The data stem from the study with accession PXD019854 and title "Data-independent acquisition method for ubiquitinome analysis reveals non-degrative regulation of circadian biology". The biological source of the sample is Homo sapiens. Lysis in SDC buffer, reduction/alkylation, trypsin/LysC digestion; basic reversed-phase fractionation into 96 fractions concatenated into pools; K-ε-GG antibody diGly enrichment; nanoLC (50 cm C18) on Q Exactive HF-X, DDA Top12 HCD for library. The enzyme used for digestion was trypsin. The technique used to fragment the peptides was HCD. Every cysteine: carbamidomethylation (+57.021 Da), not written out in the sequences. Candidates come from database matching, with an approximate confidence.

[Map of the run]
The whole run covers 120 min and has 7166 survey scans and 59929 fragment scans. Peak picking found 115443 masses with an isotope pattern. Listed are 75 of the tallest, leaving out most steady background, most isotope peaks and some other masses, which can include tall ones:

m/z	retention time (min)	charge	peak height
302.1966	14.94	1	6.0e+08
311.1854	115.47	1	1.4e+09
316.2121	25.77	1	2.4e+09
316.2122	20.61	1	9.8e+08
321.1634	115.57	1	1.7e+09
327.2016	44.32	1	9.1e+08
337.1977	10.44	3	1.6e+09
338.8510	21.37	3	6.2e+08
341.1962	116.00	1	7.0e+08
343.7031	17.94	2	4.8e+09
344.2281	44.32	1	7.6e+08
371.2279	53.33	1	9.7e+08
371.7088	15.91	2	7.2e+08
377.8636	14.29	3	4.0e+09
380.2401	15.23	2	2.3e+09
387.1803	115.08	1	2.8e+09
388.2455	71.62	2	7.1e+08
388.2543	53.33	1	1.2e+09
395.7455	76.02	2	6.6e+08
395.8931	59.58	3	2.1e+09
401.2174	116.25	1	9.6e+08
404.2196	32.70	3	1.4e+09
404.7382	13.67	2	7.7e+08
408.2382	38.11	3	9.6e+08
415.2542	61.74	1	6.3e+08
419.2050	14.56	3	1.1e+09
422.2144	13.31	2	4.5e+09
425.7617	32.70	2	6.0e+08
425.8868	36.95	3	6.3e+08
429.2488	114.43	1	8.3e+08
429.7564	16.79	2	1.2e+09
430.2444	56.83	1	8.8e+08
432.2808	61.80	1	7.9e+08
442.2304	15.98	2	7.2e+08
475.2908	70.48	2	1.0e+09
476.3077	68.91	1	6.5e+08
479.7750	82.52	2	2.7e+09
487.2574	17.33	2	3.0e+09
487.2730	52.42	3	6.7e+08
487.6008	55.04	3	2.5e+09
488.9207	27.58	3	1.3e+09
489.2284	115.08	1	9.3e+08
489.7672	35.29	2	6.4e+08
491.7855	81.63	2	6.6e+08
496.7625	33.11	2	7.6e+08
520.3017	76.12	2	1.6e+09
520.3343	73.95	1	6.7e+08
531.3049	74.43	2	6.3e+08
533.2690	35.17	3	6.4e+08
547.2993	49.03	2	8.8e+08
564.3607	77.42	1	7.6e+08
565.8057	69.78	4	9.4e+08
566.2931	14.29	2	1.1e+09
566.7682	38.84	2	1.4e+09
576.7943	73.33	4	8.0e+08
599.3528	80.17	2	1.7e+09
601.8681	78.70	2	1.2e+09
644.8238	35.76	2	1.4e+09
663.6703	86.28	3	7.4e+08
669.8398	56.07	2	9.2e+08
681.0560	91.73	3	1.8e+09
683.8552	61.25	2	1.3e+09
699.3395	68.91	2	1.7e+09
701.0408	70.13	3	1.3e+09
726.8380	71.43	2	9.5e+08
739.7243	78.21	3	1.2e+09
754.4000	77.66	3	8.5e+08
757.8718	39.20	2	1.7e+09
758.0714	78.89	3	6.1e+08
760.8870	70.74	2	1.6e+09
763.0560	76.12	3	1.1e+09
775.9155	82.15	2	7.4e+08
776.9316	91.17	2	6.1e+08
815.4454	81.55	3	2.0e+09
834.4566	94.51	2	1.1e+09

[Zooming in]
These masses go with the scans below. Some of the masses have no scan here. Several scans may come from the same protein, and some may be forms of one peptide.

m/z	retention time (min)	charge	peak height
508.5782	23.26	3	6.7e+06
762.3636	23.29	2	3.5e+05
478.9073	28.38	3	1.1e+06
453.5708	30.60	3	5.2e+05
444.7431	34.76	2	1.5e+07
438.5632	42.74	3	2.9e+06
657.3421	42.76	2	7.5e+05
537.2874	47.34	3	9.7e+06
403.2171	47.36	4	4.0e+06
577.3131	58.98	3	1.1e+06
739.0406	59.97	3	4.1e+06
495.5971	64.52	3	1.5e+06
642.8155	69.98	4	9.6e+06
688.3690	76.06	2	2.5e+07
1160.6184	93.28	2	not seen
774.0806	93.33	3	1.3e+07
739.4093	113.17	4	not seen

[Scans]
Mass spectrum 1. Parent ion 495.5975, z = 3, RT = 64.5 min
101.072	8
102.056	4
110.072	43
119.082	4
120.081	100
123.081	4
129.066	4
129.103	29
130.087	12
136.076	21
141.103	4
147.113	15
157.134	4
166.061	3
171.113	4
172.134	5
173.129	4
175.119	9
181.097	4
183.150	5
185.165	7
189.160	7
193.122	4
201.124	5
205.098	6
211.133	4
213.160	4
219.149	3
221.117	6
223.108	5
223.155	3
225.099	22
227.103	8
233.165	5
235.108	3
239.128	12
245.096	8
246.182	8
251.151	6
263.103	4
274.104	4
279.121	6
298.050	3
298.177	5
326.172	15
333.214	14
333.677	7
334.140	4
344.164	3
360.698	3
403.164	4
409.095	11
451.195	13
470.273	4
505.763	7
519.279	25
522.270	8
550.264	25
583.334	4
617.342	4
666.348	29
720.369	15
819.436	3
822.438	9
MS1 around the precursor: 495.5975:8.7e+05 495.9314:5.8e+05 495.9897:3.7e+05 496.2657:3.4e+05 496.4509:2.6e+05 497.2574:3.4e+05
Ranking:
#1 SHPEVIGVFGESVK: very high, 99%
Peaks accounted for: 147.113 (y1), 246.182 (y2), 333.214 (y3), 519.279 (y5), 666.348 (y6), 333.677 (y6 2+), 822.438 (y8), 225.099 (b2), 451.195 (b4), 550.264 (b5), 720.369 (b7), 819.436 (b8), 129.103 (y1-H2O), 130.087 (y1-NH3), 522.270 (a5), 171.113 (internal-IG), 185.165 (internal-VI-CO), 205.098 (internal-FG), 213.160 (internal-VI), 227.103 (internal-PE), 274.104 (internal-GES), 326.172 (internal-PEV), 334.140 (internal-FGE), 102.056 (Imm-E), 110.072 (Imm-H), 120.081 (Imm-F)

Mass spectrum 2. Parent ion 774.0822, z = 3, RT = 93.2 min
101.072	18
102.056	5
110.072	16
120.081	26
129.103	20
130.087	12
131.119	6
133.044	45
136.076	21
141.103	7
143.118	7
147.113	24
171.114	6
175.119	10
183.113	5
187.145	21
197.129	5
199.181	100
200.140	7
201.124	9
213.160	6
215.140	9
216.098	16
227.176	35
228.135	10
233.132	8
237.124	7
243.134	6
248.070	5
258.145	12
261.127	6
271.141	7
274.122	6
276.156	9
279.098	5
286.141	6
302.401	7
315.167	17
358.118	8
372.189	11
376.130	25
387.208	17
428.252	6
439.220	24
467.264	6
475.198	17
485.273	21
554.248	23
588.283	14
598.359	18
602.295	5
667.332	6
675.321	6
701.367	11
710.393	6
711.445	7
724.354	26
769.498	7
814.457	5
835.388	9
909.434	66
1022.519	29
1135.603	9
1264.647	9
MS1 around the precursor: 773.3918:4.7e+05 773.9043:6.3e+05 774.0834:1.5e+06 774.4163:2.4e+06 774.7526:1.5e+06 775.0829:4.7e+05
Ranking:
#1 LLCSQVLK[GG]ELLGQGIDYEK: very high, 99%
Peaks accounted for: 147.113 (y1), 276.156 (y2), 439.220 (y3), 554.248 (y4), 667.332 (y5), 724.354 (y6), 909.434 (y8), 1022.519 (y9), 1135.603 (y10), 1264.647 (y11), 227.176 (b2), 387.208 (b3), 602.295 (b5), 701.367 (b6), 814.457 (b7), 129.103 (y1-H2O), 130.087 (y1-NH3), 258.145 (y2-H2O), 835.388 (y7-NH3), 199.181 (a2), 143.118 (internal-LG-CO), 171.114 (internal-LG), 200.140 (internal-QV-CO), 213.160 (internal-VL), 215.140 (internal-EL-CO), 216.098 (internal-SQ), 228.135 (internal-QV), 243.134 (internal-EL), 248.070 (internal-CS), 274.122 (internal-LC), 279.098 (internal-DY), 286.141 (internal-GID), 315.167 (internal-SQV), 358.118 (internal-CSQ-H2O), 372.189 (internal-K[GG]E), 376.130 (internal-CSQ), 428.252 (internal-SQVL), 467.264 (internal-LK[GG]E-H2O), 475.198 (internal-CSQV), 485.273 (internal-LK[GG]E), 598.359 (internal-LK[GG]EL), 101.072 (Imm-Q), 102.056 (Imm-E), 133.044 (Imm-C(cam)), 136.076 (Imm-Y)

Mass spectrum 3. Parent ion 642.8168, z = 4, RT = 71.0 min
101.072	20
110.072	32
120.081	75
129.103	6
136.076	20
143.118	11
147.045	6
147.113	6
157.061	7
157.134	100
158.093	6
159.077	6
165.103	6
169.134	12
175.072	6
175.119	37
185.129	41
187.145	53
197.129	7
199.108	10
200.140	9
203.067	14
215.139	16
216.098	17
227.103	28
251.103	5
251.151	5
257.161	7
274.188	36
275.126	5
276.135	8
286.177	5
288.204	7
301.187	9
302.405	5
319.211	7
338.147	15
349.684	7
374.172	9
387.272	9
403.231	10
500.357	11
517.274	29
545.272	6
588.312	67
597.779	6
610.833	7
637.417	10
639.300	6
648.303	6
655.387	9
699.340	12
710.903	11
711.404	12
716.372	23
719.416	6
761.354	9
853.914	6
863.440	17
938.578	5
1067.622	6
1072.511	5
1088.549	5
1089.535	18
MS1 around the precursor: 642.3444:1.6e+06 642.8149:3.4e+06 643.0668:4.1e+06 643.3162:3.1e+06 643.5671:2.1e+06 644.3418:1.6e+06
Ranking: no confident match

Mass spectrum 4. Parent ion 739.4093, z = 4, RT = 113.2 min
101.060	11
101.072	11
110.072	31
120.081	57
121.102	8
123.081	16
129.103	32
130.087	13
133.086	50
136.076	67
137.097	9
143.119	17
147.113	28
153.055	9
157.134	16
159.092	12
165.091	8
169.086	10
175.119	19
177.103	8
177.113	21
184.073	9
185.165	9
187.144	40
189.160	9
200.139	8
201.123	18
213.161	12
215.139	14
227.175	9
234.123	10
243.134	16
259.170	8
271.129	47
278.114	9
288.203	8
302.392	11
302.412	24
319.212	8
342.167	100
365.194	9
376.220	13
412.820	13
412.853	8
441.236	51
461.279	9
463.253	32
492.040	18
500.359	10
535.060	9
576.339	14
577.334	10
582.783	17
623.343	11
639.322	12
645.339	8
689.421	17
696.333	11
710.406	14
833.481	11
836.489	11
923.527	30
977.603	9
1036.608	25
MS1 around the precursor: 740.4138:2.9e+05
Ranking:
#1 LTADAK[GG]FESGDVKATVAVLSFILSSAAK at M+1: low, 60%
#2 LTADAKFESGDVK[GG]ATVAVLSFILSSAAK at M+1: very low, 30%
The site of the modification is ambiguous.
Peaks accounted for, taking the likeliest candidate: 147.113 (y1), 376.220 (y4), 463.253 (y5), 576.339 (y6), 689.421 (y7), 836.489 (y8), 923.527 (y9), 1036.608 (y10), 215.139 (b2), 129.103 (y1-H2O), 130.087 (y1-NH3), 200.139 (y2-H2O), 201.123 (y2-NH3), 187.144 (a2), 461.279 (internal-LSFI), 120.081 (Imm-F)

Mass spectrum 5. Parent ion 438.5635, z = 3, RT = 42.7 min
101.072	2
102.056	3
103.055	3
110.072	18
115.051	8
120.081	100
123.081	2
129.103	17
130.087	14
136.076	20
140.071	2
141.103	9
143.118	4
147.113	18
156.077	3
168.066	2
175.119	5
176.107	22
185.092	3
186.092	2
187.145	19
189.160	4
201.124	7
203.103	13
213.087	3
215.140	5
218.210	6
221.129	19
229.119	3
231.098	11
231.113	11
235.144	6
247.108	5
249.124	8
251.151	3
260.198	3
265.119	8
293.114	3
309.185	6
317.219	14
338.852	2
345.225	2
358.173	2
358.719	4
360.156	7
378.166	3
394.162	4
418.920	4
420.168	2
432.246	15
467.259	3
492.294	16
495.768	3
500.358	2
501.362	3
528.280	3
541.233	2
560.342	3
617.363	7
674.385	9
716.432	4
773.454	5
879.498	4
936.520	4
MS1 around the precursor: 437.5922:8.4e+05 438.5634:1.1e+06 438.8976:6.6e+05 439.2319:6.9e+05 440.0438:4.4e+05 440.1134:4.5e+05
Ranking:
#1 FTEYVK[GG]DGLK: very high, 99%
Peaks accounted for: 147.113 (y1), 260.198 (y2), 317.219 (y3), 432.246 (y4), 674.385 (y5), 773.454 (y6), 936.520 (y7), 249.124 (b2), 378.166 (b3), 541.233 (b4), 129.103 (y1-H2O), 130.087 (y1-NH3), 231.113 (b2-H2O), 360.156 (b3-H2O), 221.129 (a2), 203.103 (internal-TE-CO), 213.087 (internal-TE-H2O), 231.098 (internal-TE), 265.119 (internal-EY-CO), 293.114 (internal-EY), 358.173 (internal-K[GG]D), 394.162 (internal-TEY), 528.280 (internal-K[GG]DGL), 102.056 (Imm-E), 120.081 (Imm-F), 136.076 (Imm-Y)

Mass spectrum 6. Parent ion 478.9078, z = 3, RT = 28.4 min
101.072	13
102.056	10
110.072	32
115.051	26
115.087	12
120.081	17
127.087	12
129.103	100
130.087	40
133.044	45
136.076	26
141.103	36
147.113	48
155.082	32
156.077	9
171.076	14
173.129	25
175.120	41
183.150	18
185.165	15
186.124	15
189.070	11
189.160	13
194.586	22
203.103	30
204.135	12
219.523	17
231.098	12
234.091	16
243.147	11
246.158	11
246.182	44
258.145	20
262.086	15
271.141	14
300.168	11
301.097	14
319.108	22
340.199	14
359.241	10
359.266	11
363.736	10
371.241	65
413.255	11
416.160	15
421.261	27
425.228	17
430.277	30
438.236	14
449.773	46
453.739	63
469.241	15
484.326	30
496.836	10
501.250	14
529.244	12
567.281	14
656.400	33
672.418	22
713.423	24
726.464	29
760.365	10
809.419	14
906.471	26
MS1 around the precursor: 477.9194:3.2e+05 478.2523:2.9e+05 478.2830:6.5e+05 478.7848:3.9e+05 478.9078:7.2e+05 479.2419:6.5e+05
Ranking:
#1 CTGPLPK[GG]EYQK: very high, 99%
Peaks accounted for: 147.113 (y1), 438.236 (y3), 567.281 (y4), 809.419 (y5), 906.471 (y6), 453.739 (y6 2+), 262.086 (b2), 319.108 (b3), 416.160 (b4), 529.244 (b5), 129.103 (y1-H2O), 130.087 (y1-NH3), 258.145 (y2-NH3), 301.097 (b3-H2O), 133.044 (a1), 234.091 (a2), 501.250 (a5), 469.241 (internal-PK[GG]E), 760.365 (internal-PK[GG]EYQ), 101.072 (Imm-Q), 102.056 (Imm-E), 136.076 (Imm-Y)

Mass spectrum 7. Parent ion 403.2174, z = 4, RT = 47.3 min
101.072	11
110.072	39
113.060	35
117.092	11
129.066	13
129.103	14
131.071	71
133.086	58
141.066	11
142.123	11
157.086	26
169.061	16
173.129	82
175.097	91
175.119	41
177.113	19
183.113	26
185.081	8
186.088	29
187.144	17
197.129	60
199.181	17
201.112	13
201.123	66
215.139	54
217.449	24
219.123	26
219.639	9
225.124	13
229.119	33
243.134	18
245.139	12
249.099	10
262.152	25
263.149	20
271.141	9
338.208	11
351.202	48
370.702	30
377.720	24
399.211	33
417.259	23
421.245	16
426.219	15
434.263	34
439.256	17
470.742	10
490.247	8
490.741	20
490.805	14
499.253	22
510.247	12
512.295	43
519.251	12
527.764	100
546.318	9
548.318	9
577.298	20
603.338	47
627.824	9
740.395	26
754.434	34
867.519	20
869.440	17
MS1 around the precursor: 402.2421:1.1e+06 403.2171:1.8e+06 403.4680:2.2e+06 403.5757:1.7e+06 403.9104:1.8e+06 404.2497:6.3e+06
Ranking:
#1 ELLTVGQEHWK[GG]R: very high, 99%
Peaks accounted for: 175.119 (y1), 417.259 (y2), 603.338 (y3), 740.395 (y4), 370.702 (y4 2+), 869.440 (y5), 499.253 (y6 2+), 527.764 (y7 2+), 577.298 (y8 2+), 627.824 (y9 2+), 243.134 (b2), 426.219 (y5-H2O 2+), 490.247 (y6-H2O 2+), 490.741 (y6-NH3 2+), 519.251 (y7-NH3 2+), 225.124 (b2-H2O), 338.208 (b3-H2O), 439.256 (b4-H2O), 215.139 (a2), 101.072 (Imm-Q), 110.072 (Imm-H)

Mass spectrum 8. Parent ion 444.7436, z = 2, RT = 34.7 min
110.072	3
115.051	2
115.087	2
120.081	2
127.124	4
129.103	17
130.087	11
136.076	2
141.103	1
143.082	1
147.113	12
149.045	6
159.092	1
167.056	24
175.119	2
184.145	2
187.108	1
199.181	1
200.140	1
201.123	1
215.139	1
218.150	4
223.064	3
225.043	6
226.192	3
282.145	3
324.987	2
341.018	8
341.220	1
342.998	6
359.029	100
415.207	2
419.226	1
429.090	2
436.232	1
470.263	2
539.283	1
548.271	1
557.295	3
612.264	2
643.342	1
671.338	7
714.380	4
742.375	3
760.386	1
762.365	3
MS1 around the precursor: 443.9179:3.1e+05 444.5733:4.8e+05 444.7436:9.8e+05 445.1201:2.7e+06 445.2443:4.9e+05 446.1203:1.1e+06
Ranking:
#1 NIQDSIAK: low, 45%
#2 NLSLENAK: very low, 15%
More than one sequence is compatible with the scan.
Peaks accounted for, taking the likeliest candidate: 147.113 (y1), 218.150 (y2), 671.338 (b6), 742.375 (b7), 129.103 (y1-H2O), 130.087 (y1-NH3), 201.123 (y2-NH3), 643.342 (y6-H2O), 200.140 (a2), 714.380 (a7), 436.232 (parent-NH3 2+)

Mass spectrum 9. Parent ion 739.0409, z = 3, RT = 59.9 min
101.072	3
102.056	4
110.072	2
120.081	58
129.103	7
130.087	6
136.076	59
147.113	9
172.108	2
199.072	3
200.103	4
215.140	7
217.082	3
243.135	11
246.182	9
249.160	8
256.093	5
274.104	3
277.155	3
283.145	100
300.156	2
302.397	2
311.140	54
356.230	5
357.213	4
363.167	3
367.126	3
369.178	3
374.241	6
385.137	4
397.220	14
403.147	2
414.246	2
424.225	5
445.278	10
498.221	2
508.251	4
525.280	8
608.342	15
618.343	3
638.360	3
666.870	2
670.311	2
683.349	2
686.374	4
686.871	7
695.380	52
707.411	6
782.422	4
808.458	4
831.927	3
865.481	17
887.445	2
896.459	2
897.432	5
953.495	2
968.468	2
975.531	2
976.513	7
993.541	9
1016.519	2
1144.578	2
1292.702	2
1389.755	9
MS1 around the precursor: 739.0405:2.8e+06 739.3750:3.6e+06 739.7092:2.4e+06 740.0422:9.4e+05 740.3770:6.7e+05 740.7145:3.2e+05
Ranking:
#1 FYIEGSEPGK[GG]QGTVYAQVK: very high, 99%
Peaks accounted for: 147.113 (y1), 246.182 (y2), 374.241 (y3), 445.278 (y4), 608.342 (y5), 707.411 (y6), 808.458 (y7), 865.481 (y8), 993.541 (y9), 618.343 (y10 2+), 1292.702 (y11), 1389.755 (y12), 695.380 (y12 2+), 831.927 (y15 2+), 311.140 (b2), 424.225 (b3), 129.103 (y1-H2O), 130.087 (y1-NH3), 356.230 (y3-H2O), 357.213 (y3-NH3), 975.531 (y9-H2O), 976.513 (y9-NH3), 686.374 (y12-H2O 2+), 686.871 (y12-NH3 2+), 887.445 (y16-H2O 2+), 283.145 (a2), 172.108 (internal-AQ-CO), 199.072 (internal-SE-H2O), 200.103 (internal-AQ), 215.140 (internal-IE-CO), 217.082 (internal-SE), 243.135 (internal-IE), 249.160 (internal-YI-CO), 256.093 (internal-EGS-H2O), 274.104 (internal-EGS), 277.155 (internal-YI), 300.156 (internal-IEG), 363.167 (internal-YAQ), 397.220 (internal-PGK[GG]), 403.147 (internal-EGSE), 525.280 (internal-PGK[GG]Q), 683.349 (internal-PGK[GG]QGT), 101.072 (Imm-Q), 102.056 (Imm-E), 120.081 (Imm-F), 136.076 (Imm-Y)

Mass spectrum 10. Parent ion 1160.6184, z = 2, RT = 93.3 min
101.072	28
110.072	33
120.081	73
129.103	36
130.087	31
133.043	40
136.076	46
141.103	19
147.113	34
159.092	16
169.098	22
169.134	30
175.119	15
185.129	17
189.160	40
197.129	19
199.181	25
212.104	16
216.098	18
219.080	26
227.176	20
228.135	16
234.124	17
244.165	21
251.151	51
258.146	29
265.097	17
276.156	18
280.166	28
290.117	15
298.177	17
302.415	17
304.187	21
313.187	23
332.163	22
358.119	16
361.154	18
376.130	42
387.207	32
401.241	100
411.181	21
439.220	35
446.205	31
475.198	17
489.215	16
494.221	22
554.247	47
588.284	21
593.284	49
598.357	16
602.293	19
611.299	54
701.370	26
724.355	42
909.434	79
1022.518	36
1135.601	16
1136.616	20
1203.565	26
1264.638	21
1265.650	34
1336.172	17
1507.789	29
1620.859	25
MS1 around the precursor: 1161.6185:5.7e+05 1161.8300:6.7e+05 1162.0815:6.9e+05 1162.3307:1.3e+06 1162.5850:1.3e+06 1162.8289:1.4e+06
The same neutral mass as scan 2, at another charge and at about the same time. Shared peaks include that scan's y2, y3, y4, y6, y8, y9, y10 and y11.
Ranking:
#1 LLCSQVLK[GG]ELLGQGIDYEK: very high, 99%
Peaks accounted for: 147.113 (y1), 276.156 (y2), 439.220 (y3), 554.247 (y4), 724.355 (y6), 909.434 (y8), 1022.518 (y9), 1135.601 (y10), 1264.638 (y11), 227.176 (b2), 387.207 (b3), 602.293 (b5), 701.370 (b6), 129.103 (y1-H2O), 130.087 (y1-NH3), 258.146 (y2-H2O), 199.181 (a2), 358.119 (internal-CSQ-H2O), 361.154 (internal-LCS), 376.130 (internal-CSQ), 475.198 (internal-CSQV), 489.215 (internal-LCSQ), 598.357 (internal-LK[GG]EL), 101.072 (Imm-Q), 133.043 (Imm-C(cam)), 136.076 (Imm-Y)

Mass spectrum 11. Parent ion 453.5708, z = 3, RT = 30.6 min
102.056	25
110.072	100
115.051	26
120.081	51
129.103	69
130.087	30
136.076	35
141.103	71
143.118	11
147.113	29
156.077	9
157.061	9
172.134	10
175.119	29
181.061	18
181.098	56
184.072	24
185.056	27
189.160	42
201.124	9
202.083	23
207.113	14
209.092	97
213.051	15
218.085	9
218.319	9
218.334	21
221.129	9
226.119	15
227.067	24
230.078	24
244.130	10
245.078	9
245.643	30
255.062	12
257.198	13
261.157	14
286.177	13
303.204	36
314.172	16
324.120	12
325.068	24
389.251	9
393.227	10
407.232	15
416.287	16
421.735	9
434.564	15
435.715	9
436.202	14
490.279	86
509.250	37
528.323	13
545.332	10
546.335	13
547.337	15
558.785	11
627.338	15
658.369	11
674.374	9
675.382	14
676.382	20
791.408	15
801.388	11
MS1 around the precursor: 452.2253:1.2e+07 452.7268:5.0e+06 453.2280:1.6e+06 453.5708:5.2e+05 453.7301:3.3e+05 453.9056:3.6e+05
Ranking:
#1 K[GG]VFNEHPAFR: very high, 99%
Peaks accounted for: 175.119 (y1), 393.227 (y3), 490.279 (y4), 245.643 (y4 2+), 627.338 (y5), 314.172 (y5 2+), 435.715 (y7 2+), 509.250 (y8 2+), 558.785 (y9 2+), 102.056 (Imm-E), 110.072 (Imm-H), 120.081 (Imm-F)

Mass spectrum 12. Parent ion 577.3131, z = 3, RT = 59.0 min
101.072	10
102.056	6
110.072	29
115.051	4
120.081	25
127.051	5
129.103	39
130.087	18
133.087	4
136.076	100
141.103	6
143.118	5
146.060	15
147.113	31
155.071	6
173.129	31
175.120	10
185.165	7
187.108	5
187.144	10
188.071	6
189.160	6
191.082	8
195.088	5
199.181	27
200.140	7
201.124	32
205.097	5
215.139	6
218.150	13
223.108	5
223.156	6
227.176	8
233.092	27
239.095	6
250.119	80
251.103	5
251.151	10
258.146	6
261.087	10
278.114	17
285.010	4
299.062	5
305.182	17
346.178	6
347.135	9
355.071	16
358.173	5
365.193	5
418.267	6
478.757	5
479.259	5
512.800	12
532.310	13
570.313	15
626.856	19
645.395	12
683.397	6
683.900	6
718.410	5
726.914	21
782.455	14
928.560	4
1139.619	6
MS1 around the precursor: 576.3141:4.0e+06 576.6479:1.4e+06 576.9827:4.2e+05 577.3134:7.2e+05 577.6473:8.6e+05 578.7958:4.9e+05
Ranking:
#1 NYSLIDK[GG]HLNLSAK: very high, 99%
Peaks accounted for: 147.113 (y1), 218.150 (y2), 305.182 (y3), 418.267 (y4), 532.310 (y5), 645.395 (y6), 782.455 (y7), 512.800 (y8 2+), 1139.619 (y9), 570.313 (y9 2+), 626.856 (y10 2+), 683.397 (y11 2+), 726.914 (y12 2+), 278.114 (b2), 129.103 (y1-H2O), 130.087 (y1-NH3), 200.140 (y2-H2O), 201.124 (y2-NH3), 258.146 (y5-NH3 2+), 261.087 (b2-NH3), 347.135 (b3-H2O), 250.119 (a2), 199.181 (internal-LI-CO), 223.108 (internal-YS-CO), 223.156 (internal-HL-CO), 227.176 (internal-LI), 233.092 (internal-YS-H2O), 251.103 (internal-YS), 251.151 (internal-HL), 358.173 (internal-DK[GG]), 365.193 (internal-HLN), 110.072 (Imm-H), 136.076 (Imm-Y), 683.900 (y11 2+ isotope)

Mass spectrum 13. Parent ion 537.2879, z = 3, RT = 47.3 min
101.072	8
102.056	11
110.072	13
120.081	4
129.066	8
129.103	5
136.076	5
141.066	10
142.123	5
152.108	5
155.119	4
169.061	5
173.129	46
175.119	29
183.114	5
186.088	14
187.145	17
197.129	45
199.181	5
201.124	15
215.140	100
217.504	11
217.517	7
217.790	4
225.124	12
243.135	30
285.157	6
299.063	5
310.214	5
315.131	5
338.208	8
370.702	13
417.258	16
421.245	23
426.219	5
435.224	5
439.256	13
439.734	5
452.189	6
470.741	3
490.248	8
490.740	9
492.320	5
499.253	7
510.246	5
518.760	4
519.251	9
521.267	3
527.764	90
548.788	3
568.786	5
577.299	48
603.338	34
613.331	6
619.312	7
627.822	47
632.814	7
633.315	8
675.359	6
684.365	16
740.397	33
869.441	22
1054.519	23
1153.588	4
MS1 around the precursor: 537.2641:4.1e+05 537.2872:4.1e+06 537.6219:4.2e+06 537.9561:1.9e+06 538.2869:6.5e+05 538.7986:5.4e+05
The same neutral mass as scan 7, at another charge and at about the same time. The peaks in common include that scan's y3, y4, y4 2+, y5, y6 2+, y7 2+, y8 2+ and y9 2+.
Ranking:
#1 ELLTVGQEHWK[GG]R: very high, 99%
Peaks accounted for: 175.119 (y1), 417.258 (y2), 603.338 (y3), 740.397 (y4), 370.702 (y4 2+), 869.441 (y5), 435.224 (y5 2+), 499.253 (y6 2+), 1054.519 (y7), 527.764 (y7 2+), 1153.588 (y8), 577.299 (y8 2+), 627.822 (y9 2+), 684.365 (y10 2+), 243.135 (b2), 426.219 (y5-H2O 2+), 490.248 (y6-H2O 2+), 490.740 (y6-NH3 2+), 518.760 (y7-H2O 2+), 519.251 (y7-NH3 2+), 568.786 (y8-NH3 2+), 619.312 (y9-NH3 2+), 675.359 (y10-H2O 2+), 225.124 (b2-H2O), 338.208 (b3-H2O), 439.256 (b4-H2O), 102.056 (a1), 215.140 (a2), 173.129 (internal-TV-CO), 183.114 (internal-TV-H2O), 186.088 (internal-GQ), 201.124 (internal-TV), 285.157 (internal-VGQ), 315.131 (internal-GQE), 452.189 (internal-GQEH), 101.072 (Imm-Q), 110.072 (Imm-H)

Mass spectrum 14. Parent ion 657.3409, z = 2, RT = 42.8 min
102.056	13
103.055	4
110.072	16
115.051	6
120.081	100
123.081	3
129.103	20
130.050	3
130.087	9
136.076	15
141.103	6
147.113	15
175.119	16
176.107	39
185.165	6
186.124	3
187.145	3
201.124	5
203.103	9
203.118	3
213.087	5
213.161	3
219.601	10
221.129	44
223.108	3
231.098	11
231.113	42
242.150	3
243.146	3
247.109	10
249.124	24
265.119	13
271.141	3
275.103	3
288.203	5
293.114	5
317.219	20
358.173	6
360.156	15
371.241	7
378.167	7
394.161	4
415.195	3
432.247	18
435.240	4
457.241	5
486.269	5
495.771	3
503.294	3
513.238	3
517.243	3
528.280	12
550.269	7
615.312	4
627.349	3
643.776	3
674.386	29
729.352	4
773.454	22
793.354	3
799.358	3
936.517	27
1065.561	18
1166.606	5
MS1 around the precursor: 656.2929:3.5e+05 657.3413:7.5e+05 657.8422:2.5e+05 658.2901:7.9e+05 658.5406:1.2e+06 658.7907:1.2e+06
The same neutral mass as scan 5, at another charge and at about the same time. Shared peaks include scan 5's b2, b3, y1, y3, y4, y5, y6 and y7.
Ranking:
#1 FTEYVK[GG]DGLK: very high, 99%
Peaks accounted for: 147.113 (y1), 317.219 (y3), 432.247 (y4), 674.386 (y5), 773.454 (y6), 936.517 (y7), 1065.561 (y8), 1166.606 (y9), 249.124 (b2), 378.167 (b3), 129.103 (y1-H2O), 130.087 (y1-NH3), 231.113 (b2-H2O), 360.156 (b3-H2O), 221.129 (a2), 203.103 (internal-TE-CO), 213.087 (internal-TE-H2O), 231.098 (internal-TE), 265.119 (internal-EY-CO), 275.103 (internal-EY-H2O), 293.114 (internal-EY), 358.173 (internal-K[GG]D), 394.161 (internal-TEY), 415.195 (internal-K[GG]DG), 457.241 (internal-VK[GG]D), 528.280 (internal-K[GG]DGL), 102.056 (Imm-E), 120.081 (Imm-F), 136.076 (Imm-Y)

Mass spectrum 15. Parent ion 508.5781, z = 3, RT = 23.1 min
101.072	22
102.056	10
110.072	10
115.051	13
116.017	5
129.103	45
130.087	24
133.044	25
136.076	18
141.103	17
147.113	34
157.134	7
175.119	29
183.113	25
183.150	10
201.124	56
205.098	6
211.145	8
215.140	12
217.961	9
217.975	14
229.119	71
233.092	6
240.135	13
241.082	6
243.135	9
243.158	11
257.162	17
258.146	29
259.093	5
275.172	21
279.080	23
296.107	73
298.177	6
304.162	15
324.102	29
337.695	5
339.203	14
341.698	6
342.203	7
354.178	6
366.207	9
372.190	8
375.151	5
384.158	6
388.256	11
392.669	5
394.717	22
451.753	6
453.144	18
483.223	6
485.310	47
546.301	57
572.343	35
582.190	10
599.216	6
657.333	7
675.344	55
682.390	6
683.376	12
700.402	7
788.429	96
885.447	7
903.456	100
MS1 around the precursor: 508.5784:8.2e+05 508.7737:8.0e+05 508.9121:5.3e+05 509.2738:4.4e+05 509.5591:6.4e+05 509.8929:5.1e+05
Ranking:
#1 CYEEK[GG]QSPLQK: very high, 99%
Peaks accounted for: 147.113 (y1), 275.172 (y2), 388.256 (y3), 485.310 (y4), 243.158 (y4 2+), 572.343 (y5), 700.402 (y6), 324.102 (b2), 453.144 (b3), 582.190 (b4), 129.103 (y1-H2O), 130.087 (y1-NH3), 257.162 (y2-H2O), 258.146 (y2-NH3), 682.390 (y6-H2O), 683.376 (y6-NH3), 341.698 (y6-H2O 2+), 133.044 (a1), 296.107 (a2), 298.177 (internal-SPL), 339.203 (internal-PLQ), 101.072 (Imm-Q), 102.056 (Imm-E), 136.076 (Imm-Y)

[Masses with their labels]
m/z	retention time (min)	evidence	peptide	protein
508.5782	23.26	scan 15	CYEEK[GG]QSPLQK	COMMD4
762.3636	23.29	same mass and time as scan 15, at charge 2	CYEEK[GG]QSPLQK	COMMD4
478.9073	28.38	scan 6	CTGPLPK[GG]EYQK	SNX9
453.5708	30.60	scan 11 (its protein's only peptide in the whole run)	K[GG]VFNEHPAFR	KCNH5 (rests on one peptide)
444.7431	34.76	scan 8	NIQDSIAK (only a guess)	-
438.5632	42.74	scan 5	FTEYVK[GG]DGLK	TIMM21
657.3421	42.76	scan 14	FTEYVK[GG]DGLK	TIMM21
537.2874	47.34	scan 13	ELLTVGQEHWK[GG]R	SNX9
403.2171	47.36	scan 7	ELLTVGQEHWK[GG]R	SNX9
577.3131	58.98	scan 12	NYSLIDK[GG]HLNLSAK	ARHGAP10
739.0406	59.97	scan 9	FYIEGSEPGK[GG]QGTVYAQVK	TIMM21
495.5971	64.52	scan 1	SHPEVIGVFGESVK	TIMM21
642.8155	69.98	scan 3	unknown	-
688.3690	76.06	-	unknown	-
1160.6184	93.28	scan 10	LLCSQVLK[GG]ELLGQGIDYEK	COMMD4
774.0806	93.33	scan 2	LLCSQVLK[GG]ELLGQGIDYEK	COMMD4
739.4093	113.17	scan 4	LTADAK[GG]FESGDVKATVAVLSFILSSAAK at M+1 (site uncertain)	COMMD4

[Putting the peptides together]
- Scans 1, 5, 9 and 14: 3 peptides of Mitochondrial import inner membrane translocase subunit Tim21 (TIMM21, Q9BVV7). These scans cover residues 151-164, 180-189 and 195-213 of its 248 residues.
- Scans 2, 4, 10 and 15: 3 peptides of COMM domain-containing protein 4 (COMMD4, Q9H0A8). These scans cover residues 32-50, 54-81 and 109-119 of its 199 residues.
- Scans 6, 7 and 13: 2 peptides of Sorting nexin-9 (SNX9, Q9Y5X1). These scans cover residues 415-437 of its 595 residues.